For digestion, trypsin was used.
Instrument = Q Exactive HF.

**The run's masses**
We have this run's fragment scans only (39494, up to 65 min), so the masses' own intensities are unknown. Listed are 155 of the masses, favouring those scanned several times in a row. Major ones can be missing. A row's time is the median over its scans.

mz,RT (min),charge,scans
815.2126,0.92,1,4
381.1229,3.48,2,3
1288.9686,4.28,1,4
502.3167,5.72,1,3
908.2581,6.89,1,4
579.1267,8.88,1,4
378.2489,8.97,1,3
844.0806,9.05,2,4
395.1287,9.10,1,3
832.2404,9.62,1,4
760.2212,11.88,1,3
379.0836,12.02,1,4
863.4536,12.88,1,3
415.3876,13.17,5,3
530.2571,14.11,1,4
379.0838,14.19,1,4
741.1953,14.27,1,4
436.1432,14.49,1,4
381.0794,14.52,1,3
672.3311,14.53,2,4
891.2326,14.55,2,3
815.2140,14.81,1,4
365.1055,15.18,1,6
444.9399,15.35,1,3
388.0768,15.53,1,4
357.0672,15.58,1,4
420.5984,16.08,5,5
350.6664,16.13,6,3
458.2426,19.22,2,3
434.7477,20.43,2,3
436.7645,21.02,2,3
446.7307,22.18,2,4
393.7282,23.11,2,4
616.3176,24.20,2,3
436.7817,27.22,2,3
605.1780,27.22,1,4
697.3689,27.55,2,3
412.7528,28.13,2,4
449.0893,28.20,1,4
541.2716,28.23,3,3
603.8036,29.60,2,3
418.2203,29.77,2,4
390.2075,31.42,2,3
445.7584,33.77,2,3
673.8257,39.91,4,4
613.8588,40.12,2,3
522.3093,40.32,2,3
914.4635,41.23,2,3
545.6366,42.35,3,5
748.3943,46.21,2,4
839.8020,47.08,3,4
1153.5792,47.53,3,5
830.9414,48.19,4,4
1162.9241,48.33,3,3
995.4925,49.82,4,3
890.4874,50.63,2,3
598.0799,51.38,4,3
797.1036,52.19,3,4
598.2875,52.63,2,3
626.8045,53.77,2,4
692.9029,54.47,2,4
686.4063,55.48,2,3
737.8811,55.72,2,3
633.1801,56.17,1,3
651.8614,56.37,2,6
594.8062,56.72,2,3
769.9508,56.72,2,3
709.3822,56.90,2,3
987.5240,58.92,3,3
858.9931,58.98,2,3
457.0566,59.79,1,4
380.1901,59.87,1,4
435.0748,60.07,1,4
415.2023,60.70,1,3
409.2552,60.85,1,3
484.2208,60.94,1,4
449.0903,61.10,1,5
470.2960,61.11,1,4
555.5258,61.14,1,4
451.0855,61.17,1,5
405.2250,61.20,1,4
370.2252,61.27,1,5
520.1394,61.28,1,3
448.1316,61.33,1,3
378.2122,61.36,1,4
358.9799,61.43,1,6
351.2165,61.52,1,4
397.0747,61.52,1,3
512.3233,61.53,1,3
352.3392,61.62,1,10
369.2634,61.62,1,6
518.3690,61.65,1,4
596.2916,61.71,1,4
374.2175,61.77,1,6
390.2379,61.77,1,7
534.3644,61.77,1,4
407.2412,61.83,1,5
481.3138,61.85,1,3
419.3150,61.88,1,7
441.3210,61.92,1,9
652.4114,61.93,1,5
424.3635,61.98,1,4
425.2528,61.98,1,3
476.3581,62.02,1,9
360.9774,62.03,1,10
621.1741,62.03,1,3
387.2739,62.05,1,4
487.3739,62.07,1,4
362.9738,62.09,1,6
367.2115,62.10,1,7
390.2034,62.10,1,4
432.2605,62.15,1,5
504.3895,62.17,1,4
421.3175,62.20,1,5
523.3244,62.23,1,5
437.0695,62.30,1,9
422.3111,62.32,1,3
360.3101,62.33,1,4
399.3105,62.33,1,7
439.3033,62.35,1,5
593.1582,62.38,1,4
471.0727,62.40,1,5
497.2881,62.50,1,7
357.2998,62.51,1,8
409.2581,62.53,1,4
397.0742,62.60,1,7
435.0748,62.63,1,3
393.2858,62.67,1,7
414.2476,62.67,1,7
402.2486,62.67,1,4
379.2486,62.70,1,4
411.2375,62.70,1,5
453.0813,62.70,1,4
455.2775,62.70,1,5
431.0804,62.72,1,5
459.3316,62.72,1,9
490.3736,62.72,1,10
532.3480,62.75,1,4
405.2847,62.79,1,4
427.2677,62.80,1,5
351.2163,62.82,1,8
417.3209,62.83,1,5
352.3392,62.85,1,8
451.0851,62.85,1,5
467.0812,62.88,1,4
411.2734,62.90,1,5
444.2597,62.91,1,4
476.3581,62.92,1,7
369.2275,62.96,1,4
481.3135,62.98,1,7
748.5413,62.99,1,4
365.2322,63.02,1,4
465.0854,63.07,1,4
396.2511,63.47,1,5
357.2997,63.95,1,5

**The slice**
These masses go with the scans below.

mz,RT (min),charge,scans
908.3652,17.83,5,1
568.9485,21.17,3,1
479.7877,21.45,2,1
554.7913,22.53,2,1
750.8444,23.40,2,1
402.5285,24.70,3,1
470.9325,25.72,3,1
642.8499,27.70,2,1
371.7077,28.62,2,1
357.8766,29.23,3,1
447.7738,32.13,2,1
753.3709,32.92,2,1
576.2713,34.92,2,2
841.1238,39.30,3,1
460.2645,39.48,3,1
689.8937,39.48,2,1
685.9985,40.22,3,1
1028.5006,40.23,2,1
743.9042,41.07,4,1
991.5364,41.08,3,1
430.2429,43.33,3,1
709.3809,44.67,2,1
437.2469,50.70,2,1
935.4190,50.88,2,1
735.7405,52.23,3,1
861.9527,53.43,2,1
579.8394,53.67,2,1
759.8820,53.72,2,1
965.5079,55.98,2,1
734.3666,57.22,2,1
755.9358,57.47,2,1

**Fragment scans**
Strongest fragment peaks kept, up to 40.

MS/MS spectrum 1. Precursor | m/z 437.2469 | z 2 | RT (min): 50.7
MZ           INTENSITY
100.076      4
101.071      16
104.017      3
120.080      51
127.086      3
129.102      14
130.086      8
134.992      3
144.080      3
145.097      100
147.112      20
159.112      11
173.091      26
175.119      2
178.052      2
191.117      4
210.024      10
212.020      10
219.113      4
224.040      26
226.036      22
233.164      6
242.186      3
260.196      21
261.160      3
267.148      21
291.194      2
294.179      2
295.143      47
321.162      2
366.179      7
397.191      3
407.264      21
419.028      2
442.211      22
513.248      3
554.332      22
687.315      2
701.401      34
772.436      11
Peptide call: TAFFFLK
Probability correct: 99%
Identified fragments:
mz,ion
145.097,a2+
120.080,imm F
295.143,FF internal
701.401,y5+
173.091,b2+
442.211,FFF internal
554.332,y4+
260.196,y2+
267.148,FF-CO internal
407.264,y3+
147.112,y1+
129.102,y1-H2O+
772.436,y6+
130.086,y1-NH3+
366.179,AFF internal
233.164,FL-CO internal
191.117,AF-CO internal
219.113,AF internal
242.186,y2-H2O+
261.160,FL internal
513.248,AFFF internal

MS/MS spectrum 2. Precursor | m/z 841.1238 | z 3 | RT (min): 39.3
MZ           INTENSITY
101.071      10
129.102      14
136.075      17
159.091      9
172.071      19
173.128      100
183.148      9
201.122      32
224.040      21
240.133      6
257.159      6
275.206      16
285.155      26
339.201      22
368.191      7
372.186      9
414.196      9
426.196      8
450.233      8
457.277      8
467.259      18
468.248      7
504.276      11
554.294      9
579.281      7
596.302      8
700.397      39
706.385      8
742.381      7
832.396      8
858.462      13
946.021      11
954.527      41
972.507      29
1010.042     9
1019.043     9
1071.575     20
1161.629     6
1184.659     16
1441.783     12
Peptide call: TVNGLEPIQQGSILVNGTPVNDKK
Probability correct: 99%
Identified fragments:
mz,ion
173.128,a2+
954.527,y18++
700.397,y6+
201.122,b2+
972.507,y9+
285.155,NGL internal
339.201,PIQ internal
1071.575,y10+
172.071,NG internal
467.259,b5-H2O+
1184.659,y11+
275.206,y2+
129.102,y1-H2O+
858.462,y8+
1441.783,y14+
946.021,y18-NH3++
504.276,y4+
101.071,imm Q
1010.042,y19-H2O++
372.186,b4+
414.196,NGLE internal
554.294,PVNDK internal
1019.043,y19++
596.302,b6-H2O+
426.196,PVND internal
468.248,b5-NH3+

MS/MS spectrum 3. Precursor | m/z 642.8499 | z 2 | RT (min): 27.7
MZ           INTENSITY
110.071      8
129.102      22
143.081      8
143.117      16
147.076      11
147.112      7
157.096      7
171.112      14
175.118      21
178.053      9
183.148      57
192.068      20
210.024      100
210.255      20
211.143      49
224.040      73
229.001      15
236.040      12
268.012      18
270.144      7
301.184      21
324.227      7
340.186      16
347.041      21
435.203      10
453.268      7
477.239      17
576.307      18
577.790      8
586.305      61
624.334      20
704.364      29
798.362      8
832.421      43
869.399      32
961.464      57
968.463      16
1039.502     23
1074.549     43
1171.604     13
Peptide call: LPLEQQVNSTR
Probability correct: 99%
Identified fragments:
mz,ion
586.305,y10++
183.148,a2+
961.464,y8+
211.143,b2+
1074.549,y9+
832.421,y7+
704.364,y6+
175.118,y1+
576.307,y5+
477.239,y4+
340.186,PLE internal
1171.604,y10+
577.790,y10-NH3++
453.268,b4+
324.227,b3+

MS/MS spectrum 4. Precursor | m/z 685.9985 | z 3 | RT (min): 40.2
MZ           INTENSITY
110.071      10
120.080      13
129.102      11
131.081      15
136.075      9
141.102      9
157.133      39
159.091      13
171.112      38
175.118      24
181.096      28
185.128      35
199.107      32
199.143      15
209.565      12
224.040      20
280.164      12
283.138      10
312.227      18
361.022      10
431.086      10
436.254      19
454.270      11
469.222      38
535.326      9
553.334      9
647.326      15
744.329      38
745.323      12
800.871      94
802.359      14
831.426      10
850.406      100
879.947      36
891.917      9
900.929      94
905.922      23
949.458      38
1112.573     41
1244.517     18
Peptide call: GTPTVISRPESEFADMYR
Probability correct: 95%
Identified fragments:
mz,ion
850.406,y14++
800.871,y13++
900.929,y15++
744.329,y12++
171.112,TP-CO internal
469.222,y3+
949.458,y16++
199.107,TP internal
181.096,TP-H2O internal
175.118,y1+
1244.517,y10+
131.081,a2+
802.359,y6+
120.080,imm F
136.075,imm Y
891.917,y15-H2O++

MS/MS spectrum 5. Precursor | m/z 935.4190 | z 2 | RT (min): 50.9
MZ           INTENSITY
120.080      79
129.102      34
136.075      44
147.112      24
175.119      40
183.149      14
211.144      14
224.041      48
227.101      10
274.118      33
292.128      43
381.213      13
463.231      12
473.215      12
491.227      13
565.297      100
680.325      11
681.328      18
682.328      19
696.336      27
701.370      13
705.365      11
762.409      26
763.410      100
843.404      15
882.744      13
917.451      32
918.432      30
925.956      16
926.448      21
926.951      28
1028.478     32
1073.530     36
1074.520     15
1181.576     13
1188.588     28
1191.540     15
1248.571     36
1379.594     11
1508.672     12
Peptide call: GSFAGAMGYGQFMPSSFK
Probability correct: 99%
Identified fragments:
mz,ion
565.297,y5+
120.080,imm F
136.075,imm Y
292.128,b3+
1248.571,y11+
129.102,y1-H2O+
274.118,b3-H2O+
1028.478,y9+
696.336,y6+
147.112,y1+
1191.540,y10+
843.404,y7+
381.213,y3+
491.227,b6+
473.215,b6-H2O+
463.231,a6+
1379.594,y12+

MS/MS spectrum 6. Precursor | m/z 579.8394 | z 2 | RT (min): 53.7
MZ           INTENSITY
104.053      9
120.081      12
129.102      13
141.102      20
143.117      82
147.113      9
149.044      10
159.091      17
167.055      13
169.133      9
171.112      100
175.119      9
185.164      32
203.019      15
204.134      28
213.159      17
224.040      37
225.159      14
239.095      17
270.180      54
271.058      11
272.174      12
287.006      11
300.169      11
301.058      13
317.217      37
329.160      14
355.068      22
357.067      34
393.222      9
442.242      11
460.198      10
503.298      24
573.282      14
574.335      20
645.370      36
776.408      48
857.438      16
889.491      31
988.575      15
Peptide call: AVVLMAAWLGK
Probability correct: 99%
Identified fragments:
mz,ion
171.112,b2+
143.117,a2+
270.180,b3+
776.408,y7+
317.217,y3+
645.370,y6+
185.164,VL-CO internal
889.491,y8+
204.134,y2+
503.298,y4+
574.335,y5+
159.091,imm W
213.159,VL internal
988.575,y9+
329.160,AAW internal
129.102,y1-H2O+
272.174,WL-CO internal
442.242,AAWL internal
300.169,WL internal
460.198,MAAW internal
104.053,imm M
147.113,y1+

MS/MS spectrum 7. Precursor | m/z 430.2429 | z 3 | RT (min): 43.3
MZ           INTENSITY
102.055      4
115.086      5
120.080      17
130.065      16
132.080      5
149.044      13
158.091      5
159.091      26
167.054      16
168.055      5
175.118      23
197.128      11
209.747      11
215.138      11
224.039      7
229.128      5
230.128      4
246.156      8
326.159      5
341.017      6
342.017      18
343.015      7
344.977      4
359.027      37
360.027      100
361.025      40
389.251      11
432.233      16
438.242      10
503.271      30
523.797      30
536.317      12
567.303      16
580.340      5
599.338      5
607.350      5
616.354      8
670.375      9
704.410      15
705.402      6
Peptide call: ELWRPAFTLR
Probability correct: 99%
Identified fragments:
mz,ion
523.797,y8++
159.091,imm W
175.118,y1+
120.080,imm F
567.303,b4-H2O+
704.410,y6+
536.317,y4+
389.251,y3+
215.138,a2+
607.350,y5+
580.340,y9++
158.091,y1-NH3+
102.055,a1+
Likely co-fragmented peptide: KLIDEAIAWAR/3 at m/z 429.25, with y2+ 246.156, y3+ 432.233, y4+ 503.271, b5+ 599.338, y5+ 616.354, b6+ 670.375

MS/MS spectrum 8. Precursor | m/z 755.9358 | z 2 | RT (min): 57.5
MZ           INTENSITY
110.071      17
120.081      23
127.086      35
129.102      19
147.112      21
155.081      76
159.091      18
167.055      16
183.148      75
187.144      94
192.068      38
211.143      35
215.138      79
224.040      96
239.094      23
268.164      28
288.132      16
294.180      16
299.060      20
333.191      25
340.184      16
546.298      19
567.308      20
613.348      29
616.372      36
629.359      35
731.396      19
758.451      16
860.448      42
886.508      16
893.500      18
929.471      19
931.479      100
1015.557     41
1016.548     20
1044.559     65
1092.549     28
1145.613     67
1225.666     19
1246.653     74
Peptide call: TLAPIEQVINVWK
Probability correct: 99%
Identified fragments:
mz,ion
187.144,a2+
215.138,b2+
1015.557,y8+
613.348,y10++
268.164,b3-H2O+
333.191,y2+
147.112,y1+
567.308,PIEQV internal
546.298,y4+
129.102,y1-H2O+
159.091,imm W
758.451,y6+
886.508,y7+
340.184,PIE internal

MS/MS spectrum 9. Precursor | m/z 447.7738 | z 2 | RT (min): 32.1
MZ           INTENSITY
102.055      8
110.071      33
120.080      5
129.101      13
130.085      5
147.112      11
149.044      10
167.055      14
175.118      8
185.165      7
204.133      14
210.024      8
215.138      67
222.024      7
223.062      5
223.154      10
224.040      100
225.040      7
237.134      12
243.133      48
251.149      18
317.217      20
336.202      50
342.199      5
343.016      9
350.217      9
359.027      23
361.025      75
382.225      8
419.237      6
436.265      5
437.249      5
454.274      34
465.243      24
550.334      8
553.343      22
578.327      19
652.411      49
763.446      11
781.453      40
Peptide call: IEVVHIGK
Probability correct: 99%
Identified fragments:
mz,ion
215.138,a2+
336.202,VVH internal
652.411,y6+
243.133,b2+
781.453,y7+
454.274,y4+
110.071,imm H
465.243,EVVH internal
553.343,y5+
317.217,y3+
578.327,b5+
251.149,HI internal
204.133,y2+
129.101,y1-H2O+
237.134,VH internal
147.112,y1+
763.446,y7-H2O+
223.154,HI-CO internal
350.217,VHI internal
382.225,y7-H2O++
102.055,imm E
550.334,a5+
436.265,y4-H2O+
342.199,b3+
130.085,y1-NH3+
437.249,y4-NH3+

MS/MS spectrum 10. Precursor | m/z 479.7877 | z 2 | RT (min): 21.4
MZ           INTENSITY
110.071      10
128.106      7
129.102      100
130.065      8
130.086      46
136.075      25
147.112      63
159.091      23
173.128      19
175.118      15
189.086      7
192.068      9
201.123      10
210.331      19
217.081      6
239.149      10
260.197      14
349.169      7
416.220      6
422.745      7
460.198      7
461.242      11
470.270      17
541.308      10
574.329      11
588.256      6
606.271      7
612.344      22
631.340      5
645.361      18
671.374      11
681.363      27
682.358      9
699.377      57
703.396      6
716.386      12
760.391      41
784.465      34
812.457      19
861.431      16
Peptide call: VRVDAASLK
Probability correct: 99%
Identified fragments:
mz,ion
129.102,y1-H2O+
147.112,y1+
699.377,b7+
130.086,y1-NH3+
784.465,a8+
681.363,b7-H2O+
612.344,b6+
812.457,b8+
470.270,b4+
260.197,y2+
541.308,b5+
239.149,b2-NH3+
201.123,y4-NH3++
703.396,y7+
Likely co-fragmented peptide: VTDALNATR/2 at m/z 480.76, with y1+ 175.118, y4+ 461.242, y5+ 574.329, y6+ 645.361, y7+ 760.391

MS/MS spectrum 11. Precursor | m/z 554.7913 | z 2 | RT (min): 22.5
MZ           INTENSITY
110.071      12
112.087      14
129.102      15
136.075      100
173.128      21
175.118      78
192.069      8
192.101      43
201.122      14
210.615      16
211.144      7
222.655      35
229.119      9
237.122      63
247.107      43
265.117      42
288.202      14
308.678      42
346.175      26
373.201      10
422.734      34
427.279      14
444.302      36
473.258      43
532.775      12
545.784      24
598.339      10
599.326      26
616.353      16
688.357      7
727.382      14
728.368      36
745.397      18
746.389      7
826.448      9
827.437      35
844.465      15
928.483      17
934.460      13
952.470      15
Peptide call: YTVEGDLRR
Probability correct: 99%
Identified fragments:
mz,ion
136.075,imm Y
175.118,y1+
237.122,a2+
247.107,b2-H2O+
473.258,y8++
308.678,y5++
265.117,b2+
728.368,y6-NH3+
444.302,y3+
827.437,y7-NH3+
422.734,y7++
599.326,y5-NH3+
346.175,b3-H2O+
545.784,precursor-H2O++
173.128,TV-CO internal
745.397,y6+
928.483,y8-NH3+
616.353,y5+
844.465,y7+
427.279,y3-NH3+
112.087,imm R-NH3
727.382,y6-H2O+
201.122,TV internal
934.460,b8+
598.339,y5-H2O+
373.201,y6++
826.448,y7-H2O+
229.119,VE internal

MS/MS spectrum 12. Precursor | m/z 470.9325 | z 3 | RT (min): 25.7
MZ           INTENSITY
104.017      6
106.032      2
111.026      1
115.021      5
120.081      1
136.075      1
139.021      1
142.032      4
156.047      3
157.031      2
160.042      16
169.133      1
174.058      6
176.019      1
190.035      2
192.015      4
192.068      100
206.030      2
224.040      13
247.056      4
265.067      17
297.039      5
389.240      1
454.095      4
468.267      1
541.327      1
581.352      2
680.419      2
Peptide call: SGANPALSVSVRPR
Probability correct: 60%
Identified fragments:
mz,ion
541.327,y10++

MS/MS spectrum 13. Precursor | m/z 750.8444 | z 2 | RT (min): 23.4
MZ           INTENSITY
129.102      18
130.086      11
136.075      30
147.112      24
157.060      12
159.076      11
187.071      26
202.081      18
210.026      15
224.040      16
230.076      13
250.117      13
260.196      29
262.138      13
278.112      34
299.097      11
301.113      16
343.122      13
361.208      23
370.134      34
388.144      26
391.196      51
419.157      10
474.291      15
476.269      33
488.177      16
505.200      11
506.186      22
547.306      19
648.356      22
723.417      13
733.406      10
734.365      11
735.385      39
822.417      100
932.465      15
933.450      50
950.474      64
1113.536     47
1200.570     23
Peptide call: ADNSYQSSTASELK
Probability correct: 99%
Identified fragments:
mz,ion
822.417,y8+
950.474,y9+
933.450,y9-NH3+
1113.536,y10+
735.385,y7+
370.134,b4-H2O+
476.269,y4+
136.075,imm Y
260.196,y2+
187.071,b2+
388.144,b4+
147.112,y1+
1200.570,y11+
648.356,y6+
547.306,y5+
129.102,y1-H2O+
202.081,NS internal
301.113,b3+
932.465,y9-H2O+
230.076,DN internal
159.076,a2+
130.086,y1-NH3+

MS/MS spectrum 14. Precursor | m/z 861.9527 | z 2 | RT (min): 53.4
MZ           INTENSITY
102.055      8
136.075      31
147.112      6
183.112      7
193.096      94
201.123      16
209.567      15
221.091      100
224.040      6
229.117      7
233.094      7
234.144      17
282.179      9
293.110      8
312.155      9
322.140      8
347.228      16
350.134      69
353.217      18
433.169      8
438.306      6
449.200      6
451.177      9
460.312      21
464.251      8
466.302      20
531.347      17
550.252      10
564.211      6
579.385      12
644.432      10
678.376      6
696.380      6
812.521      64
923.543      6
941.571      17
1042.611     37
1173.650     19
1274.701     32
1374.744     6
Peptide call: GYEVTMTEPALALLSK
Probability correct: 99%
Identified fragments:
mz,ion
221.091,b2+
193.096,a2+
350.134,b3+
812.521,y8+
1042.611,y10+
1274.701,y12+
136.075,imm Y
460.312,y4+
466.302,PALAL internal
1173.650,y11+
353.217,PALA internal
941.571,y9+
234.144,y2+
531.347,y5+
201.123,VT internal
347.228,y3+
579.385,PALALL internal
550.252,b5+
644.432,y6+
282.179,PAL internal
293.110,YE internal
102.055,imm E
322.140,a3+
233.094,TM internal
183.112,VT-H2O internal
229.117,EV internal
678.376,y13-H2O++
147.112,y1+
449.200,b4+

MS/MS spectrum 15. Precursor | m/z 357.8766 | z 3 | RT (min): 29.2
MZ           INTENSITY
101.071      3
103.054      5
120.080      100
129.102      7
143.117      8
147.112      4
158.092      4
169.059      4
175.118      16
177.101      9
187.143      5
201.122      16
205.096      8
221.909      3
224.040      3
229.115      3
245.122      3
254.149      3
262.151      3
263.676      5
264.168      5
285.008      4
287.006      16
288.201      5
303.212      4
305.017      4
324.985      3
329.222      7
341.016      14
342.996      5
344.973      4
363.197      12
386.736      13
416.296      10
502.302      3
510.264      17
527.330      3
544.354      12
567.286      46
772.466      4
Peptide call: EGIDLQIKR
Probability correct: 99%
Identified fragments:
mz,ion
175.118,y1+
386.736,y6++
544.354,y4+
416.296,y3+
329.222,y5++
264.168,y4-NH3++
169.059,b2-H2O+
772.466,y6+
303.212,y2+
158.092,y1-NH3+
101.071,imm Q
527.330,y4-NH3+

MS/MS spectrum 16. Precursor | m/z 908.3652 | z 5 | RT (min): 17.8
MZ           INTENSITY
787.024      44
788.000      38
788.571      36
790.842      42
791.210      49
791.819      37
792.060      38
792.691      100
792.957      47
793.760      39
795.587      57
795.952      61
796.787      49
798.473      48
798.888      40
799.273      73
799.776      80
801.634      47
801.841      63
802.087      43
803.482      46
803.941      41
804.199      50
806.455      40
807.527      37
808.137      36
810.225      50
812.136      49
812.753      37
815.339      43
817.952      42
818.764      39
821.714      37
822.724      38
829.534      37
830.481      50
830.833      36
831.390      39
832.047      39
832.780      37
Peptide call: no peptide assigned

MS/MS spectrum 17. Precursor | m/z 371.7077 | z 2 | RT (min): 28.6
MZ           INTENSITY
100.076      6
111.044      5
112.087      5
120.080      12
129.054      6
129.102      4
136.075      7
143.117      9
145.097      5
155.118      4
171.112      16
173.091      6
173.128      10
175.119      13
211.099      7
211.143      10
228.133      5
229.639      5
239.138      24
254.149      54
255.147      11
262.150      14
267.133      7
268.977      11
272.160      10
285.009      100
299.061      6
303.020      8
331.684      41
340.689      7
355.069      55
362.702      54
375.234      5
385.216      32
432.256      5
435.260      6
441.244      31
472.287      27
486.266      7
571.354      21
Peptide call: no reliable match

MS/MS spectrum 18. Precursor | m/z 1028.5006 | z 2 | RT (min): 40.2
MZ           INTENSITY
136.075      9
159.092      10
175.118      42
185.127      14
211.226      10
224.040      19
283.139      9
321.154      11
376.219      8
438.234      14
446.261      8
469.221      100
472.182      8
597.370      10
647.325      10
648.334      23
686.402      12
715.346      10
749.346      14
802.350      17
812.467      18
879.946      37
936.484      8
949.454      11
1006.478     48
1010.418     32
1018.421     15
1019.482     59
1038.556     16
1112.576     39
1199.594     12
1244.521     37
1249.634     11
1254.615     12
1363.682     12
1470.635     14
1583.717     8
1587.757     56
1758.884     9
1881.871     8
Same neutral mass as scan 4, at another charge and at about the same time. The peaks in common include scan 4's y1+, y3+, y6+, y10+ and y16++.
Peptide call: GTPTVISRPESEFADMYR
Probability correct: 90%
Identified fragments:
mz,ion
469.221,y3+
1019.482,precursor-H2O++
1587.757,b15+
175.118,y1+
1244.521,y10+
812.467,b8+
802.350,y6+
1038.556,b10+
1018.421,y8+
438.234,b5-H2O+
1470.635,y12-NH3+
1254.615,b12+
949.454,y16++
321.154,y2-NH3+
136.075,imm Y
1881.871,b17+
1583.717,y13-NH3+

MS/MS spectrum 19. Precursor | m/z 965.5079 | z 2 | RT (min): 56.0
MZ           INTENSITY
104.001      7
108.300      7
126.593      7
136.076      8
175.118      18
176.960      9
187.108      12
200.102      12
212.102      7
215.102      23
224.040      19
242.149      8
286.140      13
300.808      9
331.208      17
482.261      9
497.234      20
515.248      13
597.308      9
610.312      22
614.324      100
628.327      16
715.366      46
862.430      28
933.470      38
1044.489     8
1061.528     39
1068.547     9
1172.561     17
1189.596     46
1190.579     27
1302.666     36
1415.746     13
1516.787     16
Peptide call: DVAQTLLQQAFTPGEGVR
Probability correct: 99%
Identified fragments:
mz,ion
614.324,y6+
715.366,y7+
1189.596,y11+
1061.528,y10+
933.470,y9+
1302.666,y12+
862.430,y8+
215.102,b2+
610.312,b6-H2O+
497.234,b5-H2O+
175.118,y1+
1172.561,y11-NH3+
331.208,y3+
628.327,b6+
1516.787,y14+
515.248,b5+
1415.746,y13+
286.140,b3+
187.108,a2+
200.102,AQ internal
1068.547,b10+
597.308,y6-NH3+
242.149,LQ internal
1044.489,y10-NH3+

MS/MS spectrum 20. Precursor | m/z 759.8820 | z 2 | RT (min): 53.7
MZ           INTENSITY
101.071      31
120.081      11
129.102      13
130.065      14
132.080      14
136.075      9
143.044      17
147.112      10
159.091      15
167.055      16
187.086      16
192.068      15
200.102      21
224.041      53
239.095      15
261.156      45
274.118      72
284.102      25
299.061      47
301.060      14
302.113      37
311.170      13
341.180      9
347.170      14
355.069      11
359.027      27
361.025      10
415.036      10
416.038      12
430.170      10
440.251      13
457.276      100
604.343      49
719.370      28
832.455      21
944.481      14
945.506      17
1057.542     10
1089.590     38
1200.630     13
Peptide call: DWQGSLLDFPVNK
Probability correct: 99%
Identified fragments:
mz,ion
457.276,y4+
274.118,a2+
604.343,y5+
261.156,y2+
1089.590,y10+
302.113,b2+
101.071,imm Q
719.370,y6+
284.102,b2-H2O+
832.455,y7+
159.091,imm W
1200.630,y11-NH3+
311.170,PVN internal
440.251,y4-NH3+
129.102,y1-H2O+
120.081,imm F
430.170,b3+
147.112,y1+

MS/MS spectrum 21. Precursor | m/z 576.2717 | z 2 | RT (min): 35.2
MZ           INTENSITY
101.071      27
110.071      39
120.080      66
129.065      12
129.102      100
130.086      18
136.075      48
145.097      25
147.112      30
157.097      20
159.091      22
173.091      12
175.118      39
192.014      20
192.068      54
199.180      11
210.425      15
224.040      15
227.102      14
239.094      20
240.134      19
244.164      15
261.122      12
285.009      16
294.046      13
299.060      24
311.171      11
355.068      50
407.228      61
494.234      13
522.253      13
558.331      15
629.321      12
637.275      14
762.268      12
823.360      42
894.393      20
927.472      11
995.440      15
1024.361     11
Peptide call: GVTAWDDPYK
Probability correct: 99%
Identified fragments:
mz,ion
129.102,a2+
407.228,y3+
136.075,imm Y
823.360,y6+
147.112,y1+
145.097,TA-CO internal
159.091,imm W
157.097,b2+
894.393,y7+
240.134,b3-H2O+
130.086,y1-NH3+
995.440,y8+
637.275,y5+
522.253,y4+
173.091,TA internal
261.122,PY internal
311.171,b4-H2O+

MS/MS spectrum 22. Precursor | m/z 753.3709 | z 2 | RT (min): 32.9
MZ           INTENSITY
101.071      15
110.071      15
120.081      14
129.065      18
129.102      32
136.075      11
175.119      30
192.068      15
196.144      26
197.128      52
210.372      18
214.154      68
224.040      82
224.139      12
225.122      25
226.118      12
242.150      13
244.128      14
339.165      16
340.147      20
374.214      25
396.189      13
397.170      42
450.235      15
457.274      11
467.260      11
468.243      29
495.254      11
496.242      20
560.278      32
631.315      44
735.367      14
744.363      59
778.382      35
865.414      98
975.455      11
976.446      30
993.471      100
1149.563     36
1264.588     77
Peptide call: QIDGVQSFAGEAQR
Probability correct: 99%
Identified fragments:
mz,ion
993.471,y9+
865.414,y8+
1264.588,y12+
214.154,a2+
744.363,precursor-H2O++
631.315,y6+
397.170,b4-NH3+
1149.563,y11+
778.382,y7+
560.278,y5+
976.446,y9-NH3+
175.119,y1+
225.122,b2-NH3+
374.214,y3+
340.147,b3-NH3+
496.242,b5-NH3+
129.065,AG internal
339.165,b3-H2O+
101.071,a1+
120.081,imm F
242.150,b2+
396.189,b4-H2O+
224.139,b2-H2O+
975.455,y9-H2O+
495.254,b5-H2O+

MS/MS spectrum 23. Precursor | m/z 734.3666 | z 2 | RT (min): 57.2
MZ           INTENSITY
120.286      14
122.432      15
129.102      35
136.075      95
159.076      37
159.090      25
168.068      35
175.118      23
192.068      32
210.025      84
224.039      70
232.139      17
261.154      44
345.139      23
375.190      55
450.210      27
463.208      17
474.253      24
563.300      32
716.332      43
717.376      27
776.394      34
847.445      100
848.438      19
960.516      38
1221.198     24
Peptide call: SAADYIANVLSMGR
Probability correct: 99%
Identified fragments:
mz,ion
847.445,y8+
136.075,imm Y
960.516,y9+
159.076,b2+
776.394,y7+
563.300,y5+
450.210,y4+
175.118,y1+
345.139,b4+
232.139,y2+

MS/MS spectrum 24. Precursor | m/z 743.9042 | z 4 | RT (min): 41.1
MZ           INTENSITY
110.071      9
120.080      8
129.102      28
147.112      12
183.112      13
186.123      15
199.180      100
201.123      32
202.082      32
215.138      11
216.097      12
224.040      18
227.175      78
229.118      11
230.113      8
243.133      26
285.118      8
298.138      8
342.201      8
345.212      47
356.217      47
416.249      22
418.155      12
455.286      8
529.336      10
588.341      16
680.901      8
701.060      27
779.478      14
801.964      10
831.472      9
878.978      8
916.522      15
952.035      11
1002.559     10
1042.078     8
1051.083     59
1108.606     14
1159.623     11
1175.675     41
Peptide call: ILEVSNTDPTATQLEGKPLADHLLAPTK
Probability correct: 99%
Identified fragments:
mz,ion
199.180,a2+
227.175,b2+
1051.083,y20++
356.217,b3+
345.212,y3+
1175.675,y11+
202.082,SN internal
201.123,EV-CO internal
129.102,y1-H2O+
701.060,y20+++
243.133,LE internal
416.249,y4+
588.341,y11++
186.123,GK internal
916.522,y17++
779.478,y7+
1108.606,y21++
147.112,y1+
418.155,SNTD internal
216.097,NT internal
229.118,EV internal
215.138,LE-CO internal
952.035,y18++
801.964,y15++
529.336,y5+
1002.559,y19++
110.071,imm H
455.286,b4+
680.901,y13++
1042.078,y20-H2O++
230.113,TQ internal
342.201,LEV internal

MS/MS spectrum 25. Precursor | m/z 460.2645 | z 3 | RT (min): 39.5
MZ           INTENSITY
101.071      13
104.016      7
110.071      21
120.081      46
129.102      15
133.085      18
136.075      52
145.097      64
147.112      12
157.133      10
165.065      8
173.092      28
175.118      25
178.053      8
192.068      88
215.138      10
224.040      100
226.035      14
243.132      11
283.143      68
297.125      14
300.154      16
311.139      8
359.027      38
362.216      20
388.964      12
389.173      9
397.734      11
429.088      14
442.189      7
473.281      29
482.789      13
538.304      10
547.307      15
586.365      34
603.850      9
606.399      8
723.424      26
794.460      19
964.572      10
Peptide call: TALEGLAHLAVQR
Probability correct: 99%
Identified fragments:
mz,ion
145.097,a2+
586.365,y5+
473.281,y4+
173.092,b2+
723.424,y6+
175.118,y1+
110.071,imm H
362.216,y6++
794.460,y7+
300.154,LEG internal
547.307,y10++
482.789,y9++
101.071,imm Q
397.734,y7++
538.304,y10-H2O++
964.572,y9+
603.850,y11++

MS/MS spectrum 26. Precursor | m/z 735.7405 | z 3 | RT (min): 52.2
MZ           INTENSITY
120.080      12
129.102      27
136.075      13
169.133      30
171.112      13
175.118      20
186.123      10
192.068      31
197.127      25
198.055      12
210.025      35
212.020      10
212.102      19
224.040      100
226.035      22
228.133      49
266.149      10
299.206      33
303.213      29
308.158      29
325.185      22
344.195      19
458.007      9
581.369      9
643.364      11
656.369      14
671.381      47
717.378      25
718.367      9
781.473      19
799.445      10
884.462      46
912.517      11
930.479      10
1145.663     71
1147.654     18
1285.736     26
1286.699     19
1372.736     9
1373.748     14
Peptide call: IGGVPVFYSPYLQLPVGDKR
Probability correct: 90%
Identified fragments:
mz,ion
228.133,b3+
671.381,y6+
303.213,y2+
175.118,y1+
344.195,PVF internal
136.075,imm Y
171.112,b2+
120.080,imm F
643.364,y11++
912.517,y8+

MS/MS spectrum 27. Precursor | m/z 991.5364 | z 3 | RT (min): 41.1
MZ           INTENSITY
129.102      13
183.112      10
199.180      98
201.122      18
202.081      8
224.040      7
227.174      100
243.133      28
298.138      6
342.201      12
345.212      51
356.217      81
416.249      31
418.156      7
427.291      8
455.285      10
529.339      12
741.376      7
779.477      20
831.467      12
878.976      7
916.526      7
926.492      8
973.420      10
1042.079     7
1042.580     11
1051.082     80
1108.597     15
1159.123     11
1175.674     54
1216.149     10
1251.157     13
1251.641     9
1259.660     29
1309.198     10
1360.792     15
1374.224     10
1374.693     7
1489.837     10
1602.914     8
Same neutral mass as scan 24, at another charge and at about the same time. Shared peaks include that scan's y3+, y4+, y5+, y7+, y11+, y17++, y20++ and y21++.
Peptide call: ILEVSNTDPTATQLEGKPLADHLLAPTK
Probability correct: 99%
Identified fragments:
mz,ion
227.174,b2+
199.180,a2+
356.217,b3+
1051.082,y20++
1175.674,y11+
345.212,y3+
416.249,y4+
1259.660,y24++
243.133,LE internal
779.477,y7+
1360.792,y13+
1108.597,y21++
129.102,y1-H2O+
1251.157,y24-NH3++
342.201,LEV internal
529.339,y5+
1159.123,y22++
1042.580,y20-NH3++
1489.837,y14+
455.285,b4+
1216.149,y23++
1309.198,y25++
1602.914,y15+
202.081,SN internal
427.291,a4+
418.156,SNTD internal
1042.079,y20-H2O++
916.526,y17++

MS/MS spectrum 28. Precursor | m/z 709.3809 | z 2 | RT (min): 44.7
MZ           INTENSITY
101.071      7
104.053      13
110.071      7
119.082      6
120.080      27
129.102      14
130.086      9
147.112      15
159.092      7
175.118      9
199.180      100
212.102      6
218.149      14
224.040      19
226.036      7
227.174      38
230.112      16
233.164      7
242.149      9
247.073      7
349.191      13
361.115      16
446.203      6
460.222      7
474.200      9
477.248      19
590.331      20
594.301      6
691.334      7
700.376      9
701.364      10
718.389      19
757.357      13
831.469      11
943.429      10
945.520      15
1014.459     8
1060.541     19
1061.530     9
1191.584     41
Peptide call: LIMDNIQLQMAK
Probability correct: 99%
Identified fragments:
mz,ion
199.180,a2+
1191.584,y10+
227.174,b2+
590.331,y5+
718.389,y6+
477.248,y4+
1060.541,y9+
361.115,MDN internal
945.520,y8+
147.112,y1+
129.102,y1-H2O+
218.149,y2+
104.053,imm M
349.191,y3+
831.469,y7+
701.364,y6-NH3+
130.086,y1-NH3+
474.200,IMDN internal
242.149,IQ internal
101.071,imm Q
247.073,MD internal
460.222,y4-NH3+

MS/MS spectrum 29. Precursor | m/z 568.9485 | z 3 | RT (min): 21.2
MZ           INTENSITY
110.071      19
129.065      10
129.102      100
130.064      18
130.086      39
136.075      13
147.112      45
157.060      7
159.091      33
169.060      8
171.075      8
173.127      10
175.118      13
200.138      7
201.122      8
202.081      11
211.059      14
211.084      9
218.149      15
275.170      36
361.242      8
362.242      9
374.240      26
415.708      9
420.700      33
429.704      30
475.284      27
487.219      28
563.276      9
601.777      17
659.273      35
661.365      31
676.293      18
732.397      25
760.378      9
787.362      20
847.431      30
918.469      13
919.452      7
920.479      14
Peptide call: SNERGDKADAWTVGAK
Probability correct: 99%
Identified fragments:
mz,ion
129.102,y1-H2O+
147.112,y1+
130.086,y1-NH3+
275.170,y3+
659.273,b6+
420.700,b8-H2O++
159.091,imm W
661.365,y6+
429.704,b8++
847.431,y8+
487.219,b4+
475.284,y5+
374.240,y4+
732.397,y7+
787.362,b7+
218.149,y2+
918.469,y9+
202.081,b2+
129.065,GA internal
415.708,y8-NH3++
563.276,precursor-NH3+++
201.122,y2-NH3+
200.138,y2-H2O+

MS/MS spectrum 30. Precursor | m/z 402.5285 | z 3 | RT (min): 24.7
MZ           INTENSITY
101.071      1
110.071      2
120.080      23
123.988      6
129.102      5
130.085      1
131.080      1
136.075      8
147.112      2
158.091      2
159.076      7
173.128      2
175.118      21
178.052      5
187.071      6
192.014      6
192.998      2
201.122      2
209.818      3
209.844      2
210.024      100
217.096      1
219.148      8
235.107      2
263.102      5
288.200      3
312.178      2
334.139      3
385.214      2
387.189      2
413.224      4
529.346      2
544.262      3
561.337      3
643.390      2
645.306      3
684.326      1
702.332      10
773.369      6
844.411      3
Peptide call: VFDAAGTMTHR
Probability correct: 99%
Identified fragments:
mz,ion
120.080,imm F
175.118,y1+
702.332,y6+
219.148,a2+
773.369,y7+
413.224,y3+
544.262,y4+
844.411,y8+
645.306,y5+
334.139,FDA internal
110.071,imm H
312.178,y2+
158.091,y1-NH3+
387.189,y7++
684.326,y6-H2O+

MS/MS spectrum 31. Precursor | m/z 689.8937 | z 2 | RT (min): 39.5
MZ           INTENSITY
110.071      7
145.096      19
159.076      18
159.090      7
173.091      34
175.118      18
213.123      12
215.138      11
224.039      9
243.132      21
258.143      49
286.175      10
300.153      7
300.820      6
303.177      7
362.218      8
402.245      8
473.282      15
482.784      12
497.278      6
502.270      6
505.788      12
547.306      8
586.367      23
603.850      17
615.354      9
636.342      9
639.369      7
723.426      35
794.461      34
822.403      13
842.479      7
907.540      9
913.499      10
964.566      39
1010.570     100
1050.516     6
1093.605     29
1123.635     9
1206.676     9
Same neutral mass as scan 25, at another charge and at about the same time. Recurring here: scan 25's y5+, y6+, y6++, y7+, y9+, y9++, y10++ and y11++.
Peptide call: TALEGLAHLAVQR
Probability correct: 99%
Identified fragments:
mz,ion
964.566,y9+
723.426,y6+
173.091,b2+
794.461,y7+
1093.605,y10+
586.367,y5+
243.132,LE internal
145.096,a2+
175.118,y1+
603.850,y11++
473.282,y4+
482.784,y9++
215.138,LE-CO internal
286.175,b3+
907.540,y8+
1206.676,y11+
547.306,y10++
362.218,y6++
402.245,y3+
303.177,y2+
300.153,LEG internal
110.071,imm H
639.369,y12++

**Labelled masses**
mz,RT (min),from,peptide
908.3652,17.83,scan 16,unknown
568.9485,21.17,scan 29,SNERGDKADAWTVGAK
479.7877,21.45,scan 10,VRVDAASLK
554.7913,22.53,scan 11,YTVEGDLRR
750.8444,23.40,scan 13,ADNSYQSSTASELK
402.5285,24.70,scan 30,VFDAAGTMTHR
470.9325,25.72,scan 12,SGANPALSVSVRPR (uncertain)
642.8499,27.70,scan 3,LPLEQQVNSTR
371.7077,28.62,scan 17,unknown
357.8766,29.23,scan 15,EGIDLQIKR
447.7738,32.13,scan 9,IEVVHIGK
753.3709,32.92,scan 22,QIDGVQSFAGEAQR
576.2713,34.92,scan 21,GVTAWDDPYK
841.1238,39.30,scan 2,TVNGLEPIQQGSILVNGTPVNDKK
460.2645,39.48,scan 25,TALEGLAHLAVQR
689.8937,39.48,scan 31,TALEGLAHLAVQR
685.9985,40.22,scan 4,GTPTVISRPESEFADMYR
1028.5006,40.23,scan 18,GTPTVISRPESEFADMYR
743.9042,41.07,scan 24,ILEVSNTDPTATQLEGKPLADHLLAPTK
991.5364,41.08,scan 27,ILEVSNTDPTATQLEGKPLADHLLAPTK
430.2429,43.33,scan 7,ELWRPAFTLR
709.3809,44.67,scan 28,LIMDNIQLQMAK
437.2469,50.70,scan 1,TAFFFLK
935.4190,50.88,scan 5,GSFAGAMGYGQFMPSSFK
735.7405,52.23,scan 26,IGGVPVFYSPYLQLPVGDKR
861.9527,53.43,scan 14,GYEVTMTEPALALLSK
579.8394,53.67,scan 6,AVVLMAAWLGK
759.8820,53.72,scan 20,DWQGSLLDFPVNK
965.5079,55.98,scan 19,DVAQTLLQQAFTPGEGVR
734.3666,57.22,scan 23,SAADYIANVLSMGR
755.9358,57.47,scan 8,TLAPIEQVINVWK